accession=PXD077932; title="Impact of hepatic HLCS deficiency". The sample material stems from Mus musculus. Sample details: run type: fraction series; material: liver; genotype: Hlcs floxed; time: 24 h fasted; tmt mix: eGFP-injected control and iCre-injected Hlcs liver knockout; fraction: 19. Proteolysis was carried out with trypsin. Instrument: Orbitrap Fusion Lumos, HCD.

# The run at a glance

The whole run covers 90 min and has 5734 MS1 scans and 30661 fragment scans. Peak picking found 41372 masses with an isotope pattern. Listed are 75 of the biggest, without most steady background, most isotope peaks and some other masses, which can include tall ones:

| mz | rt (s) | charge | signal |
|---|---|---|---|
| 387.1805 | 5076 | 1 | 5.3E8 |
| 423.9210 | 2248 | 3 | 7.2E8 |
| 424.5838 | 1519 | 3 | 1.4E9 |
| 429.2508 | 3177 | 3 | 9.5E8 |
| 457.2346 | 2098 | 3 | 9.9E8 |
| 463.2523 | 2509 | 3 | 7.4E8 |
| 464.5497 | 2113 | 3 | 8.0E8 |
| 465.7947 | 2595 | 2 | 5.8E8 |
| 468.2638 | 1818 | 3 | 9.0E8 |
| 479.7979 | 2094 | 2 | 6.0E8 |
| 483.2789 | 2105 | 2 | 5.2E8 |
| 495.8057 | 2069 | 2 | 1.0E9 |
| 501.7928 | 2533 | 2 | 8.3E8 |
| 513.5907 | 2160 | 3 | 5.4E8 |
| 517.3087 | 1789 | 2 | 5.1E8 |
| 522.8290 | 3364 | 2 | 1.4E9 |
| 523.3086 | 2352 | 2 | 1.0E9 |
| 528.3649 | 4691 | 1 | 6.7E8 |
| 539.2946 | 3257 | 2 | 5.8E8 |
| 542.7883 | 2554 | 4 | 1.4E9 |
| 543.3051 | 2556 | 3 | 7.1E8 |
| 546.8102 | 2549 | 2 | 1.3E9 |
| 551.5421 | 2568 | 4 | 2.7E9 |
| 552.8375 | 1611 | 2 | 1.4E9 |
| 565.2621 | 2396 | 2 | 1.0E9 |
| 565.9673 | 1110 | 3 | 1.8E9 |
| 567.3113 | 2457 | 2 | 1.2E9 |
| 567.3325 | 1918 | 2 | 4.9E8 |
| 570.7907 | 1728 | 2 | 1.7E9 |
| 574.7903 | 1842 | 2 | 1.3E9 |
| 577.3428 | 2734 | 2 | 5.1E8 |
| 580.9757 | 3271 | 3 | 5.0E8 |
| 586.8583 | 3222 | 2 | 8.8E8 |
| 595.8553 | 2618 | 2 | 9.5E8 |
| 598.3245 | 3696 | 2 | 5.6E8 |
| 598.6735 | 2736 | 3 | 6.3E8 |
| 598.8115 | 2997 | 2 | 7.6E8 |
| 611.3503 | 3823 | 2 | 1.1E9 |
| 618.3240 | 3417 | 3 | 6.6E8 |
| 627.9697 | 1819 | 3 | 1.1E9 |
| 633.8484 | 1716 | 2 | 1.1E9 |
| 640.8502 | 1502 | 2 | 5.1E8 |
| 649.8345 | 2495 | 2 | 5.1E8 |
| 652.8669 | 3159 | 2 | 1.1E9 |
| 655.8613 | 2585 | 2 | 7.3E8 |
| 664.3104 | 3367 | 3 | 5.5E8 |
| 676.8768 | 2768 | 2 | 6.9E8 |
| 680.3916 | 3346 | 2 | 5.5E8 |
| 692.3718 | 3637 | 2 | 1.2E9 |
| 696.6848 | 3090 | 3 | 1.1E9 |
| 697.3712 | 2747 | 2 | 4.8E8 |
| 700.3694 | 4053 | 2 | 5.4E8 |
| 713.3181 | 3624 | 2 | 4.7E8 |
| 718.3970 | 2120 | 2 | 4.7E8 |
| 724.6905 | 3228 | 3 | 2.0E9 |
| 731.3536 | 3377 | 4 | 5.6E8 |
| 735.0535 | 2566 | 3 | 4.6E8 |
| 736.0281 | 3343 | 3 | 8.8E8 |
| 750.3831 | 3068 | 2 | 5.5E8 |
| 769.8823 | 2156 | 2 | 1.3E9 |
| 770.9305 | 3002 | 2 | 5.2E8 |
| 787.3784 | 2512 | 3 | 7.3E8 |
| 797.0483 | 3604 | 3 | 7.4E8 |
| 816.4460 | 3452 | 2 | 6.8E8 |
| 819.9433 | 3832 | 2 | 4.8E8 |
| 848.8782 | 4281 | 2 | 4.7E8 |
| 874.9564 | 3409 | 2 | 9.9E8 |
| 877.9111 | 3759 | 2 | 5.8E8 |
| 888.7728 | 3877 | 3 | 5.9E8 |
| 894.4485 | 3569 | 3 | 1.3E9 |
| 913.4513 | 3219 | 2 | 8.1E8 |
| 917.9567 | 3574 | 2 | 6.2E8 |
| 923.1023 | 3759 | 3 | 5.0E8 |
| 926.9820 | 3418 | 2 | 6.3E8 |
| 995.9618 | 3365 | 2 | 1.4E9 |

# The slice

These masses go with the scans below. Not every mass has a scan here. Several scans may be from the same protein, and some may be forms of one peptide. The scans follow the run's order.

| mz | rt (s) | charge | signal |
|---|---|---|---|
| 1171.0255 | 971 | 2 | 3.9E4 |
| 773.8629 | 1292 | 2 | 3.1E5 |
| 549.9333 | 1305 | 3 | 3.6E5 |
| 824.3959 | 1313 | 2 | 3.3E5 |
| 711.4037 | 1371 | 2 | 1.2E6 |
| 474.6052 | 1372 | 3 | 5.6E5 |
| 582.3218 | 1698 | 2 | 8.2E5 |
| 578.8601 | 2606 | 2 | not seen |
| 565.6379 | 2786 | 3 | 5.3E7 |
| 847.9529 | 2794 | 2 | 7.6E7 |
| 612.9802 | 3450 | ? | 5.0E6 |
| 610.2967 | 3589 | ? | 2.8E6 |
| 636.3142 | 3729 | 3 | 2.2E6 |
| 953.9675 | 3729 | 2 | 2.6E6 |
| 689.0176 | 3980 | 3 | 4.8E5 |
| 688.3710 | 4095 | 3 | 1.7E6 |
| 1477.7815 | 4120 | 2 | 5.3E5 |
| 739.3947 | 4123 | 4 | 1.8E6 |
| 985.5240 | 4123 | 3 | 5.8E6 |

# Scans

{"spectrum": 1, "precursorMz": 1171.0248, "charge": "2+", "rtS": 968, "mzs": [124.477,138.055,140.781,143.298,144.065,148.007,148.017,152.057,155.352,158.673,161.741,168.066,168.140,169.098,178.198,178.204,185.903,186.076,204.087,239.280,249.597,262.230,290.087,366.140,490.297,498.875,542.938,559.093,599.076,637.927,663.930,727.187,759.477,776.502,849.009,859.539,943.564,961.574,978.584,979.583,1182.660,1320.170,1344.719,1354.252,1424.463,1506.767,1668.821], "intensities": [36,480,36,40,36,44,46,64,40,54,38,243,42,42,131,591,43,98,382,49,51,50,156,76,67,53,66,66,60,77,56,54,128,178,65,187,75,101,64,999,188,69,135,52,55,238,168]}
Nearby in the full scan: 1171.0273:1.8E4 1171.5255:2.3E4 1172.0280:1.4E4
Rank 1: none found

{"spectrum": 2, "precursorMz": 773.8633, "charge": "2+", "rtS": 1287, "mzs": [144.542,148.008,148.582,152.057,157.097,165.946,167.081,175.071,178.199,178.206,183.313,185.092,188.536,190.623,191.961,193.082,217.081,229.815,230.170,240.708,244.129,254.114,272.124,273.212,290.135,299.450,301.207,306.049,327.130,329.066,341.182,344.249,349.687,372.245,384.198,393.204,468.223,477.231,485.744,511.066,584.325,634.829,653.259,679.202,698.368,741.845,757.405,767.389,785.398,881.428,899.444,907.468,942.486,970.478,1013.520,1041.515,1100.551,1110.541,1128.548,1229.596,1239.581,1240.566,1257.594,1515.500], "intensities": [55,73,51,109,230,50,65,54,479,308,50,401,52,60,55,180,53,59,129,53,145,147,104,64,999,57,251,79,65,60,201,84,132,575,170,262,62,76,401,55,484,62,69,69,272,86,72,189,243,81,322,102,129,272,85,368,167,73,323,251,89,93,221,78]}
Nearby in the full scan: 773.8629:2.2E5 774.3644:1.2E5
Rank 1: [TMT6plex]-AAPDNSNAASEPSS (prob. 99%)
From: Selenide, water dikinase 2 (Sephs2, P97364)
Interpreted peaks:
290.135	y(3)+
372.245	b(2)+
584.325	b(4)+
185.092	int(PS)
1041.515	b(9)+
1128.548	b(10)+
899.444	b(7)+
970.478	b(8)+
698.368	b(5)+
301.207	b(1)+
1229.596	a(11)+
785.398	b(6)+
157.097	int(PS-CO)
1257.594	b(11)+
767.389	b(6)-H2O+
193.082	y(2)+
1100.551	a(10)+
942.486	a(8)+
230.170	tag ion
272.124	y(3)-H2O+
1240.566	b(11)-NH3+
1239.581	b(11)-H2O+
1013.520	a(9)+
344.249	a(2)+
881.428	b(7)-H2O+
1110.541	b(10)-H2O+
757.405	a(6)+
167.081	int(PS-H2O)
327.130	int(PDN)
273.212	a(1)+
175.071	y(2)-H2O+
217.081	int(SE)

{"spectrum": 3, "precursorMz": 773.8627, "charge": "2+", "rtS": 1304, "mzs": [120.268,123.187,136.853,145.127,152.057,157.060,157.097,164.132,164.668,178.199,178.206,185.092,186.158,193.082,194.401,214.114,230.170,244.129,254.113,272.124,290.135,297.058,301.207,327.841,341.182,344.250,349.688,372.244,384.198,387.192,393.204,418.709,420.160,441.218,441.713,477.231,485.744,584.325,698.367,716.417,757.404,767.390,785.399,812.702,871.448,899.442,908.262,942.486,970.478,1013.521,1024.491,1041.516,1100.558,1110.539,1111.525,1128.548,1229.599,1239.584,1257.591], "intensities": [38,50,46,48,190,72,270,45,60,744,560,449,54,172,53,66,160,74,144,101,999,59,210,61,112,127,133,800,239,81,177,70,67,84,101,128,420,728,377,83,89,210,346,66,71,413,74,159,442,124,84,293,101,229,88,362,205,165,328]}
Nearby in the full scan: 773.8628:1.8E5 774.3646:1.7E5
Same precursor as scan 2 and at about the same time. Shared peaks include that scan's b(6)+, b(7)+, b(8)+, b(9)+, b(10)+, b(11)+, y(2)+ and y(3)+.
Rank 1: [TMT6plex]-AAPDNSNAASEPSS (prob. 99%)
From: Selenide, water dikinase 2 (Sephs2, P97364)
Interpreted peaks:
290.135	y(3)+
372.244	b(2)+
584.325	b(4)+
185.092	int(PS)
970.478	b(8)+
899.442	b(7)+
698.367	b(5)+
1128.548	b(10)+
785.399	b(6)+
1257.591	b(11)+
1041.516	b(9)+
157.097	int(PS-CO)
1110.539	b(10)-H2O+
301.207	b(1)+
767.390	b(6)-H2O+
1229.599	a(11)+
193.082	y(2)+
1239.584	b(11)-H2O+
230.170	tag ion
942.486	a(8)+
344.250	a(2)+
1013.521	a(9)+
272.124	y(3)-H2O+
1100.558	a(10)+
757.404	a(6)+
1111.525	b(10)-NH3+
1024.491	b(9)-NH3+
871.448	a(7)+

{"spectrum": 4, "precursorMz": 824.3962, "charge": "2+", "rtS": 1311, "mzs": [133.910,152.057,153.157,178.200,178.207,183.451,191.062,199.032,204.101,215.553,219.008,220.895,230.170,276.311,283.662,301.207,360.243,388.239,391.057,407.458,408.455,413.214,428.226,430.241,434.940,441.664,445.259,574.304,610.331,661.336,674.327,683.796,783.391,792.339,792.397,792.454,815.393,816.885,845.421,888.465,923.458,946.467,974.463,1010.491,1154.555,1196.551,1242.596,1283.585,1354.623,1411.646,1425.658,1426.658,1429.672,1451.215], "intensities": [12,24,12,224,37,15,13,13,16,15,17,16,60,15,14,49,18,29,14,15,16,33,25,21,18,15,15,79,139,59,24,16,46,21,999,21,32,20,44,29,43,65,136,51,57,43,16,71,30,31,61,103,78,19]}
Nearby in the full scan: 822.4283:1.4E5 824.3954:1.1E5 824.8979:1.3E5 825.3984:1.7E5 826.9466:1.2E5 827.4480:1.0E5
Rank 1: [TMT6plex]-ASGESPSEPM[Oxidation]PTGR (prob. 99%)
From: DIS3-like exonuclease 1 (Dis3l, Q8C0S1)
Interpreted peaks:
792.397	parent-CH4SO++
610.331	y(6)-CH4SO+
974.463	b(8)+
574.304	b(4)+
1283.585	y(13)-CH4SO+
946.467	a(8)+
230.170	tag ion
661.336	b(5)+
1154.555	b(10)-CH4SO+
1010.491	y(10)-CH4SO+
301.207	b(1)+
845.421	b(7)+
923.458	y(9)-CH4SO+
1196.551	y(12)-CH4SO+
413.214	y(4)-NH3+
815.393	parent-H2O++
388.239	b(2)+
674.327	y(6)+
430.241	y(4)+
360.243	a(2)+
445.259	b(3)+

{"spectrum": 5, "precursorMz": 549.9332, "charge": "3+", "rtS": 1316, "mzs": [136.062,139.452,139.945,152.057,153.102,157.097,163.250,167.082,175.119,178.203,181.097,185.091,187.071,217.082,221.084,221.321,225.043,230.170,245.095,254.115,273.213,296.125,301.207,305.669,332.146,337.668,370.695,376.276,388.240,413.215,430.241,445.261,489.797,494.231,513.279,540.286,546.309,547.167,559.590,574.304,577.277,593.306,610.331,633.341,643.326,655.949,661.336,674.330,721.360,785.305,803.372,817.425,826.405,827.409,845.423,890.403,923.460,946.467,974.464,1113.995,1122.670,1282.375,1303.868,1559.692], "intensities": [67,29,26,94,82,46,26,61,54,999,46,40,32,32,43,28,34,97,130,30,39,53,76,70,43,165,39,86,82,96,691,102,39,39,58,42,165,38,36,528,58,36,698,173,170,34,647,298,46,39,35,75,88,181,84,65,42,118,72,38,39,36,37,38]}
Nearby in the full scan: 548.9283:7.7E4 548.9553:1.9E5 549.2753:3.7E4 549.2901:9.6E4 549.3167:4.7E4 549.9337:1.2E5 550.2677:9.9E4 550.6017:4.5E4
The same neutral mass as scan 4, in a different charge state and at about the same time. Recurring here: that scan's b(2)+, b(3)+, b(4)+, b(5)+, b(7)+, b(8)+, y(4)+ and y(6)+.
Rank 1: [TMT6plex]-ASGESPSEPM[Oxidation]PTGR (prob. 99%)
From: DIS3-like exonuclease 1 (Dis3l, Q8C0S1)
Interpreted peaks:
610.331	y(6)-CH4SO+
430.241	y(4)+
661.336	b(5)+
574.304	b(4)+
674.330	y(6)+
827.409	b(7)-H2O+
633.341	a(5)+
643.326	b(5)-H2O+
337.668	y(6)++
546.309	a(4)+
245.095	int(PM[Oxidation])
946.467	a(8)+
445.261	b(3)+
230.170	tag ion
413.215	y(4)-NH3+
826.405	y(8)-CH4SO+
845.423	b(7)+
388.240	b(2)+
301.207	b(1)+
817.425	a(7)+
974.464	b(8)+
305.669	y(6)-CH4SO++
890.403	y(8)+
167.082	int(SP-H2O)
577.277	y(5)+
513.279	y(5)-CH4SO+
175.119	y(1)+
157.097	int(SP-CO)
923.460	y(9)-CH4SO+
185.091	int(SP)
273.213	a(1)+
494.231	y(9)++
803.372	y(7)+
187.071	int(GE)
217.082	int(ES)

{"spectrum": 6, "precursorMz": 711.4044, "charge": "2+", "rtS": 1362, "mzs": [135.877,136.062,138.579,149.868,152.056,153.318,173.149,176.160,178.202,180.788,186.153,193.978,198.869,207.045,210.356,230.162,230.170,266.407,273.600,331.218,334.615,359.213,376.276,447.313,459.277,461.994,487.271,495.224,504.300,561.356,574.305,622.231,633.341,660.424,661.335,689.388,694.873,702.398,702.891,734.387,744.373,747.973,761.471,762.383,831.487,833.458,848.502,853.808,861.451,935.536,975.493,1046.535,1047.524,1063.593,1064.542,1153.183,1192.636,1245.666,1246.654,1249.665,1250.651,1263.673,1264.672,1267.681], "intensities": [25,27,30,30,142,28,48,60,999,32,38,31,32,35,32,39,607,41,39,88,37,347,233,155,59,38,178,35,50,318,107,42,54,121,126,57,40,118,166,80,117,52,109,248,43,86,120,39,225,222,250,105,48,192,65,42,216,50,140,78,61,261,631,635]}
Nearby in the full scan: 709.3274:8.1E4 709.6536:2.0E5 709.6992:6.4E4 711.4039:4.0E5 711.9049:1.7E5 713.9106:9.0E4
Rank 1: [TMT6plex]-EQSSTVNAK[TMT6plex] (prob. 99%)
From: ATP-binding cassette sub-family F member 3 (Abcf3, Q8K268)
Interpreted peaks:
230.170	tag ion
359.213	b(1)+
561.356	y(3)+
975.493	b(7)+
762.383	b(5)+
376.276	y(1)+
861.451	b(6)+
935.536	y(7)+
1063.593	y(8)+
487.271	b(2)+
702.891	parent-NH3++
447.313	y(2)+
661.335	b(4)+
660.424	y(4)+
848.502	y(6)+
702.398	parent-H2O++
744.373	b(5)-H2O+
761.471	y(5)+
574.305	b(3)+
1046.535	b(8)+
331.218	a(1)+
833.458	a(6)+
734.387	a(5)+
459.277	a(2)+
633.341	a(4)+

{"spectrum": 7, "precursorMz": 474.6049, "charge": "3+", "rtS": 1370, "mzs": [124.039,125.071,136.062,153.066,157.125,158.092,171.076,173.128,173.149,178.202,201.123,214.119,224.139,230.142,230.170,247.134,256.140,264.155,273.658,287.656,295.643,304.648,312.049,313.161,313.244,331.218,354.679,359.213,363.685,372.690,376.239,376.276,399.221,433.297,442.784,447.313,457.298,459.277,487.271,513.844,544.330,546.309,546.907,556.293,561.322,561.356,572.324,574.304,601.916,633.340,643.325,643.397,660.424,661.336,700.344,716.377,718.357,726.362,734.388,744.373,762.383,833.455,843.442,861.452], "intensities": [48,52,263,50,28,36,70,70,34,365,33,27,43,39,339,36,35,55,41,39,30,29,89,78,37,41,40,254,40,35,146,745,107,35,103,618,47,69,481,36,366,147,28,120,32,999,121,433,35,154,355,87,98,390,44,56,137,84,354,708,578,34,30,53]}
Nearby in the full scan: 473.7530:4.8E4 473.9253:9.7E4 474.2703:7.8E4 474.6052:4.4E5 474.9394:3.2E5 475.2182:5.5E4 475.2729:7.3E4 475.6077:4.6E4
The same neutral mass as scan 6, in a different charge state and at about the same time. Recurring here: scan 6's b(3)+, b(4)+, b(5)+, b(6)+, y(1)+, y(2)+, y(3)+ and y(4)+.
Rank 1: [TMT6plex]-EQSSTVNAK[TMT6plex] (prob. 99%)
From: ATP-binding cassette sub-family F member 3 (Abcf3, Q8K268)
Interpreted peaks:
561.356	y(3)+
376.276	y(1)+
744.373	b(5)-H2O+
447.313	y(2)+
762.383	b(5)+
487.271	b(2)+
574.304	b(3)+
661.336	b(4)+
544.330	y(3)-NH3+
643.325	b(4)-H2O+
734.388	a(5)+
230.170	tag ion
359.213	b(1)+
633.340	a(4)+
546.309	a(3)+
556.293	b(3)-H2O+
660.424	y(4)+
643.397	y(4)-NH3+
173.128	int(TV-CO)
459.277	a(2)+
861.452	b(6)+
331.218	a(1)+
833.455	a(6)+
201.123	int(TV)
843.442	b(6)-H2O+
214.119	int(VN)

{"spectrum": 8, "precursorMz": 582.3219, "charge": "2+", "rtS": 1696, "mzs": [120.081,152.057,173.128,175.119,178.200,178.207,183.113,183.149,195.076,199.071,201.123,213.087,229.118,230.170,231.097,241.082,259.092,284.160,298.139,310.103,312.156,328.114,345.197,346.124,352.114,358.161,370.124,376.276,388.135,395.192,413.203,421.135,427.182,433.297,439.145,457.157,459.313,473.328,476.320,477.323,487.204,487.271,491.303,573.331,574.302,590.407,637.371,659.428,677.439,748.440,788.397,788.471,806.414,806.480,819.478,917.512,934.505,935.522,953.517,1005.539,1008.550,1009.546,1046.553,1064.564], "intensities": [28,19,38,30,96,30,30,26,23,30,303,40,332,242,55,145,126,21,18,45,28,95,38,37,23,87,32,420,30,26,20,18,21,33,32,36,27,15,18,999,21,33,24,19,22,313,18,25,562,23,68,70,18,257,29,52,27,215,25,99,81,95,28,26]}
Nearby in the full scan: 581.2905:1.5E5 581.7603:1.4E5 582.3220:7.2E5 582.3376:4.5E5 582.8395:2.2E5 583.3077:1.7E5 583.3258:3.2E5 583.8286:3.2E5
Rank 1: VEEESITK[TMT6plex] (prob. 99%)
From: CAP-Gly domain-containing linker protein 1 (Clip1, Q922J3) (or a close relative)
Interpreted peaks:
477.323	y(2)+
677.439	y(4)+
376.276	y(1)+
229.118	b(2)+
590.407	y(3)+
201.123	a(2)+
806.480	y(5)+
230.170	tag ion
935.522	y(6)+
241.082	int(EE-H2O)
259.092	int(EE)
328.114	int(EES-H2O)
358.161	b(3)+
788.471	y(5)-H2O+
231.097	int(EE-CO)
917.512	y(6)-H2O+
346.124	int(EES)
370.124	int(EEE-H2O)
388.135	int(EEE)
1046.553	y(7)-H2O+
459.313	y(2)-H2O+
1064.564	y(7)+
659.428	y(4)-H2O+
487.204	b(4)+

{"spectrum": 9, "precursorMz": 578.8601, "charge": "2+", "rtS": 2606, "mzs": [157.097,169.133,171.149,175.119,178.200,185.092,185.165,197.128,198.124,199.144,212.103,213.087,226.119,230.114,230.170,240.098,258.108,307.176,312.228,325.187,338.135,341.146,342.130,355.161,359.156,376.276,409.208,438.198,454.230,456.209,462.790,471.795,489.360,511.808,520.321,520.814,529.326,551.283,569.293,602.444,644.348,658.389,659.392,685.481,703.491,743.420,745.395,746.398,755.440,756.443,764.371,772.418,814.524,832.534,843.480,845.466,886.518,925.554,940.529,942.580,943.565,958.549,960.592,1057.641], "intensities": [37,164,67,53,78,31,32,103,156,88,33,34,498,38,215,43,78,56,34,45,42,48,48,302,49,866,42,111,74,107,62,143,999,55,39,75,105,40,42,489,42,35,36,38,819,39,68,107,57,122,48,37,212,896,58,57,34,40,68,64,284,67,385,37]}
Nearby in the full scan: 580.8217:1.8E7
Rank 1: VPQETLLK[TMT6plex] (prob. 99%)
From: Selenide, water dikinase 2 (Sephs2, P97364)
Interpreted peaks:
489.360	y(2)+
832.534	y(5)+
376.276	y(1)+
703.491	y(4)+
226.119	int(PQ)
602.444	y(3)+
960.592	y(6)+
355.161	int(PQE)
943.565	y(6)-NH3+
230.170	tag ion
814.524	y(5)-H2O+
169.133	a(2)+
198.124	int(PQ-CO)
471.795	y(6)-H2O++
456.209	int(PQET)
529.326	y(7)++
197.128	b(2)+
258.108	int(QE)
520.814	y(7)-NH3++
454.230	b(4)+
942.580	y(6)-H2O+
307.176	b(3)-H2O+
359.156	int(QET)
341.146	int(QET-H2O)
325.187	b(3)+
240.098	int(QE-H2O)
569.293	int(PQETL)
520.321	y(7)-H2O++
685.481	y(4)-H2O+
230.114	int(QE-CO)
1057.641	y(7)+

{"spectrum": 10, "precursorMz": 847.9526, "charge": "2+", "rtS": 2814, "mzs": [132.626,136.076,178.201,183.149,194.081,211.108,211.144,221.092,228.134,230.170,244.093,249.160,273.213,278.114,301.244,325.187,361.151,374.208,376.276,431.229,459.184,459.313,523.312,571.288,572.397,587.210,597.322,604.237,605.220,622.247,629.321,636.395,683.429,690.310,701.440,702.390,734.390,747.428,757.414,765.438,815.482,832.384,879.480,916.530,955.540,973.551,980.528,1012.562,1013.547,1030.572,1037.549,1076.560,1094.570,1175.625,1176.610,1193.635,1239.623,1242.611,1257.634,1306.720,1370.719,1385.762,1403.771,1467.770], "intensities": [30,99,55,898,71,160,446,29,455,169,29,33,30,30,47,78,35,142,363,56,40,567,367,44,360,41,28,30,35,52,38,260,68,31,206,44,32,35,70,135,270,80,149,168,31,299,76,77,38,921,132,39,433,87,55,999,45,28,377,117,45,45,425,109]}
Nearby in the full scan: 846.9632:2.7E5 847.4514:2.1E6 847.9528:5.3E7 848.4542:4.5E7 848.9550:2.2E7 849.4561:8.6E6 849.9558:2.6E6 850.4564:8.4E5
Rank 1: VQPIYGGTNEIM[Oxidation]K[TMT6plex] (prob. 99%)
From: Long-chain specific acyl-CoA dehydrogenase, mitochondrial (Acadl, P51174)
Interpreted peaks:
1193.635	y(9)-CH4SO+
1030.572	y(8)-CH4SO+
459.313	y(2)-CH4SO+
228.134	b(2)+
1094.570	y(8)+
1403.771	y(11)-CH4SO+
1257.634	y(9)+
523.312	y(2)+
376.276	y(1)+
572.397	y(3)-CH4SO+
973.551	y(7)-CH4SO+
815.482	y(5)-CH4SO+
636.395	y(3)+
701.440	y(4)-CH4SO+
230.170	tag ion
916.530	y(6)-CH4SO+
211.108	b(2)-NH3+
879.480	y(5)+
374.208	int(PIY)
765.438	y(4)+
1037.549	y(7)+
1306.720	y(10)-CH4SO+
1467.770	y(11)+
136.076	imm Y
325.187	b(3)+
980.528	y(6)+
431.229	int(PIYG)
1370.719	y(10)+
1239.623	y(9)-H2O+
702.390	y(11)-CH4SO++
1076.560	y(8)-H2O+
629.321	y(9)++
747.428	y(4)-H2O+
734.390	y(11)++
278.114	int(YGG)
597.322	y(9)-CH4SO++

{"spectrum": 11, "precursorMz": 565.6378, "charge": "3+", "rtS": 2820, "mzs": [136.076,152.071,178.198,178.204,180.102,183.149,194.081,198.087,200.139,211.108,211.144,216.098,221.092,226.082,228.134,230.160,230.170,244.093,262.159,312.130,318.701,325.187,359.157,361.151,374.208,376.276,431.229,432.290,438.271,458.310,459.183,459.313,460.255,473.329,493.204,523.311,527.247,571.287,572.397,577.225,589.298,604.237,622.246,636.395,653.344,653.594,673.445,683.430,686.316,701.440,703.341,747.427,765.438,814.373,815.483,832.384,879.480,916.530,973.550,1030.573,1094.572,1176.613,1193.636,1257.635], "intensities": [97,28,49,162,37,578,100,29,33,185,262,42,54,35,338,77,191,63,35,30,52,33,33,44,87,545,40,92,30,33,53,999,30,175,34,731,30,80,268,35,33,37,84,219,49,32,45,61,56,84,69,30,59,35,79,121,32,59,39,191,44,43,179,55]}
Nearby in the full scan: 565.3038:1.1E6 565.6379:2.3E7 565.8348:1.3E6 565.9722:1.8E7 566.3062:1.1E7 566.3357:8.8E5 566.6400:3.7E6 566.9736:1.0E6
Same neutral mass as scan 10, at another charge and at about the same time. Shared peaks include that scan's b(3)+, y(1)+, y(2)+, y(3)+, y(4)+, y(5)+, y(8)+ and y(9)+.
Rank 1: VQPIYGGTNEIM[Oxidation]K[TMT6plex] (prob. 99%)
From: Long-chain specific acyl-CoA dehydrogenase, mitochondrial (Acadl, P51174)
Interpreted peaks:
459.313	y(2)-CH4SO+
523.311	y(2)+
376.276	y(1)+
228.134	b(2)+
572.397	y(3)-CH4SO+
636.395	y(3)+
1030.573	y(8)-CH4SO+
230.170	tag ion
211.108	b(2)-NH3+
1193.636	y(9)-CH4SO+
136.076	imm Y
374.208	int(PIY)
701.440	y(4)-CH4SO+
815.483	y(5)-CH4SO+
230.160	y(2)-CH4SO++
916.530	y(6)-CH4SO+
765.438	y(4)+
1257.635	y(9)+
318.701	y(3)++
1094.572	y(8)+
216.098	int(GGT)
431.229	int(PIYG)
973.550	y(7)-CH4SO+
262.159	y(2)++
200.139	a(2)+
325.187	b(3)+
589.298	int(PIYGGT)
879.480	y(5)+
747.427	y(4)-H2O+
438.271	b(4)+
198.087	int(GGT-H2O)

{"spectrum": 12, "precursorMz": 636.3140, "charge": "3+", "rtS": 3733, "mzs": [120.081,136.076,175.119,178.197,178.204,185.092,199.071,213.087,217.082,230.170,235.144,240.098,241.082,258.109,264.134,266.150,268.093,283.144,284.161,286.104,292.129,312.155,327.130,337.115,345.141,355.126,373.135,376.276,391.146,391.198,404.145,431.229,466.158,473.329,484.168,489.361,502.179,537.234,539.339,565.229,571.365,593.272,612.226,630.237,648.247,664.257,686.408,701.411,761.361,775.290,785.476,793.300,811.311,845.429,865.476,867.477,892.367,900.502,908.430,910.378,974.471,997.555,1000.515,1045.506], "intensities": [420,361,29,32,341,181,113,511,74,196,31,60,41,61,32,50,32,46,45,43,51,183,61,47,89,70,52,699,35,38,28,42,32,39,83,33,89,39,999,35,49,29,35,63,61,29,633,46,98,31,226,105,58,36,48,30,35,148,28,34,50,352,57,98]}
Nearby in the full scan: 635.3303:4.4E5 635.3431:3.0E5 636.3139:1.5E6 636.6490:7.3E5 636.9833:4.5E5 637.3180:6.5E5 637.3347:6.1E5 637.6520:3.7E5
Rank 1: ESSSEQYVPDVFYK[TMT6plex] (prob. 99%)
From: Nuclear protein localization protein 4 homolog (Nploc4, P60670)
Interpreted peaks:
539.339	y(2)+
376.276	y(1)+
686.408	y(3)+
213.087	int(PD)
120.081	imm F
136.076	imm Y
997.555	y(6)+
785.476	y(4)+
230.170	tag ion
312.155	int(VPD)
185.092	int(PD-CO)
900.502	y(5)+
199.071	b(2)-H2O+
793.300	b(7)-H2O+
502.179	b(5)-H2O+
345.141	int(SEQ)
217.082	b(2)+
630.237	b(6)-H2O+
648.247	b(6)+
258.109	int(EQ)
327.130	int(SEQ-H2O)
240.098	int(EQ-H2O)
811.311	b(7)+
373.135	b(4)-H2O+
292.129	int(QY)
286.104	b(3)-H2O+
391.198	int(QYV)
892.367	b(8)-H2O+
391.146	b(4)+
910.378	b(8)+
264.134	int(QY-CO)

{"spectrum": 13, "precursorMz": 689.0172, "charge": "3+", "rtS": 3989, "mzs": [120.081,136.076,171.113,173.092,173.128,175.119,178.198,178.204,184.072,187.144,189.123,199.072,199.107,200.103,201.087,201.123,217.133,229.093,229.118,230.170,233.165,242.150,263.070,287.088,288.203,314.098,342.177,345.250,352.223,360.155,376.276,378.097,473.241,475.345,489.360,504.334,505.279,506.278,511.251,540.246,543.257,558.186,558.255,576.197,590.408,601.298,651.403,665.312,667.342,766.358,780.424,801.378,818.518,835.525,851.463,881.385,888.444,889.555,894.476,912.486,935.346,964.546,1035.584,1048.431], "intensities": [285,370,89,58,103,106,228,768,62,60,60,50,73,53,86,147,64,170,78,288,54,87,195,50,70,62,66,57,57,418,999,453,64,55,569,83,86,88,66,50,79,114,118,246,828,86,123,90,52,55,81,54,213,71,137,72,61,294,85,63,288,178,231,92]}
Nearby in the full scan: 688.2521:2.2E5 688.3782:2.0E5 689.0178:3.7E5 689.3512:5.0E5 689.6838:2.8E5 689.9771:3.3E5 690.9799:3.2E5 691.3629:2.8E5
Rank 1: M[Oxidation]DDPTPFDIQAEVTLK[TMT6plex] (prob. 99%)
From: Carbonyl reductase [NADPH] 3 (Cbr3, Q8K354)
Interpreted peaks:
376.276	y(1)+
590.408	y(3)+
489.360	y(2)+
378.097	b(3)+
360.155	int(PFD)
889.555	y(6)+
935.346	b(8)+
230.170	tag ion
120.081	imm F
576.197	b(5)+
818.518	y(5)+
263.070	b(2)+
201.123	int(VT)
558.255	int(PTPFD)
558.186	b(5)-H2O+
173.128	int(VT-CO)
1048.431	b(9)+
171.113	int(PT-CO)
242.150	int(IQ)
601.298	int(PFDIQ)
201.087	int(AE)
229.118	int(DI)
199.107	int(PT)
473.241	int(PFDI)
314.098	b(3)-CH4SO+
173.092	int(AE-CO)
200.103	int(QA)
199.072	b(2)-CH4SO+

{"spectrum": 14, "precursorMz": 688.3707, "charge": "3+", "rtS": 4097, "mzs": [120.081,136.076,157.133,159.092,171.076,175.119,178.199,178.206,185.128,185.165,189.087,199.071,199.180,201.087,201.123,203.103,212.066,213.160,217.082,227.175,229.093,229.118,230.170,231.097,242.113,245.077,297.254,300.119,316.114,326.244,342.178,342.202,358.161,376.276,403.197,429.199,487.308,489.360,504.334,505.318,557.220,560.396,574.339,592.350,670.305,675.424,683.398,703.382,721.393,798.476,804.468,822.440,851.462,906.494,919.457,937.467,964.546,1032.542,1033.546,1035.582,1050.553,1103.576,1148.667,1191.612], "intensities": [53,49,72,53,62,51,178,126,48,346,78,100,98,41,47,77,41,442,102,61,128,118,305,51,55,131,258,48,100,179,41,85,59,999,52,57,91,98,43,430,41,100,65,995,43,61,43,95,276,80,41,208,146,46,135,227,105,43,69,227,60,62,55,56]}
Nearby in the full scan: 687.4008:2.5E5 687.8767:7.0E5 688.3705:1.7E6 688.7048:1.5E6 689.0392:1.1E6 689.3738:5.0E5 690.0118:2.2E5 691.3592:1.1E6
Rank 1: VLLLDEATSALDTESEK[TMT6plex] (prob. 99%)
From: Phosphatidylcholine translocator ABCB4 (Abcb4, P21440)
Interpreted peaks:
376.276	y(1)+
592.350	y(3)+
213.160	b(2)+
505.318	y(2)+
185.165	a(2)+
230.170	tag ion
721.393	y(4)+
937.467	y(6)+
822.440	y(5)+
326.244	b(3)+
919.457	y(6)-H2O+
245.077	int(DE)
229.118	int(LD)
217.082	int(DT)
199.071	int(DT-H2O)
316.114	int(DEA)
199.180	int(LL-CO)
703.382	y(4)-H2O+
487.308	y(2)-H2O+
342.202	int(LLD)
189.087	int(TS)
203.103	int(TE-CO)
157.133	int(AL-CO)
574.339	y(3)-H2O+
171.076	int(TS-H2O)
1103.576	y(8)-H2O+
227.175	int(LL)
1050.553	y(7)+
358.161	int(LDE)
429.199	int(LDEA)
231.097	int(TE)
185.128	int(AL)
201.123	int(LD-CO)
683.398	b(6)+
1032.542	y(7)-H2O+
201.087	int(EA)

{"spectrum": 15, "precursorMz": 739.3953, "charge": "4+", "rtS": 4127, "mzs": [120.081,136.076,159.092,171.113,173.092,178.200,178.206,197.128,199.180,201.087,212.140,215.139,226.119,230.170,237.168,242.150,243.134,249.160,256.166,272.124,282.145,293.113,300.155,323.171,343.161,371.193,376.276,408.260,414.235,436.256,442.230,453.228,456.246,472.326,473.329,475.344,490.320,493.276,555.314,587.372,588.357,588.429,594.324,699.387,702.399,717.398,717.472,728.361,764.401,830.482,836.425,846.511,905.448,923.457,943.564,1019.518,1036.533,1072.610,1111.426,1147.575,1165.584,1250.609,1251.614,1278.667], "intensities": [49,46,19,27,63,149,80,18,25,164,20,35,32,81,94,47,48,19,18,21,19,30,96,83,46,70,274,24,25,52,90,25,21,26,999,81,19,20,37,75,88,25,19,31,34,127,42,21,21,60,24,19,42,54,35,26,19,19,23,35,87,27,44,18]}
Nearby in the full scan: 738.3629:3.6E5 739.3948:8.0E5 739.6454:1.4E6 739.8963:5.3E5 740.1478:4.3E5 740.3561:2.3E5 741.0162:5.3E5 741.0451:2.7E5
Rank 1: AEVAAIYEPPQIGTQNSLELLEDPK[TMT6plex] (prob. 99%)
From: Nuclear protein localization protein 4 homolog (Nploc4, P60670)
Interpreted peaks:
473.329	y(2)+
376.276	y(1)+
201.087	b(2)+
717.398	y(4)+
300.155	b(3)+
237.168	y(2)++
442.230	b(5)+
588.357	y(3)+
323.171	int(PPQ)
230.170	tag ion
371.193	b(4)+
173.092	a(2)+
830.482	y(5)+
436.256	int(PPQI)
243.134	int(LE)
242.150	int(QI)
136.076	imm Y
555.314	b(6)+
943.564	y(6)+
215.139	int(LE-CO)
226.119	int(PQ)
699.387	y(4)-H2O+
293.113	int(YE)
171.113	int(VA)
414.235	a(5)+
493.276	int(PPQIG)
594.324	int(PPQIGT)
282.145	b(3)-H2O+
1072.610	y(7)+
256.166	int(AAI)

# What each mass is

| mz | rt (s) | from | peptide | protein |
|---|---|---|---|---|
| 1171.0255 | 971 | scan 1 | not assigned | - |
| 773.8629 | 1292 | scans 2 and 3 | [TMT6plex]-AAPDNSNAASEPSS | Sephs2 |
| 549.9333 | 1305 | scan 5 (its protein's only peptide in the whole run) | [TMT6plex]-ASGESPSEPM[Oxidation]PTGR | Dis3l (rests on one peptide) |
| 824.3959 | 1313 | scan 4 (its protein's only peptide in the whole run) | [TMT6plex]-ASGESPSEPM[Oxidation]PTGR | Dis3l (rests on one peptide) |
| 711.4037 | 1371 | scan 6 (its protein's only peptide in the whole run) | [TMT6plex]-EQSSTVNAK[TMT6plex] | Abcf3 (rests on one peptide) |
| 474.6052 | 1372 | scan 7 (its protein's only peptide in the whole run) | [TMT6plex]-EQSSTVNAK[TMT6plex] | Abcf3 (rests on one peptide) |
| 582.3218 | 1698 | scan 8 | VEEESITK[TMT6plex] | Clip1 (or a close relative) |
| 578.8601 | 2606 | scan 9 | VPQETLLK[TMT6plex] | Sephs2 |
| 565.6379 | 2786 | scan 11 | VQPIYGGTNEIM[Oxidation]K[TMT6plex] | Acadl |
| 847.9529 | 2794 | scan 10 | VQPIYGGTNEIM[Oxidation]K[TMT6plex] | Acadl |
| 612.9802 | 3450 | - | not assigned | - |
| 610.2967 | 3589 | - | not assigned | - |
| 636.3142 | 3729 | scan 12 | ESSSEQYVPDVFYK[TMT6plex] | Nploc4 |
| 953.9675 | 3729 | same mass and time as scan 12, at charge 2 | ESSSEQYVPDVFYK[TMT6plex] | Nploc4 |
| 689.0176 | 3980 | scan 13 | M[Oxidation]DDPTPFDIQAEVTLK[TMT6plex] | Cbr3 |
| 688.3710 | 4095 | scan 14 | VLLLDEATSALDTESEK[TMT6plex] | Abcb4 |
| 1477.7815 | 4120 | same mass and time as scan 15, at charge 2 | AEVAAIYEPPQIGTQNSLELLEDPK[TMT6plex] | Nploc4 |
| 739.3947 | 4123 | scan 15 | AEVAAIYEPPQIGTQNSLELLEDPK[TMT6plex] | Nploc4 |
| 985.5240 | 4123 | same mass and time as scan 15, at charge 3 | AEVAAIYEPPQIGTQNSLELLEDPK[TMT6plex] | Nploc4 |

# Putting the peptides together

- Scans 2, 3 and 9: 2 peptides of Selenide, water dikinase 2 (Sephs2, P97364). These scans cover residues 67-74 and 439-452 of its 452 residues.
- Scans 12 and 15: 2 peptides of Nuclear protein localization protein 4 homolog (Nploc4, P60670). These scans cover residues 268-292 and 414-427 of its 608 residues.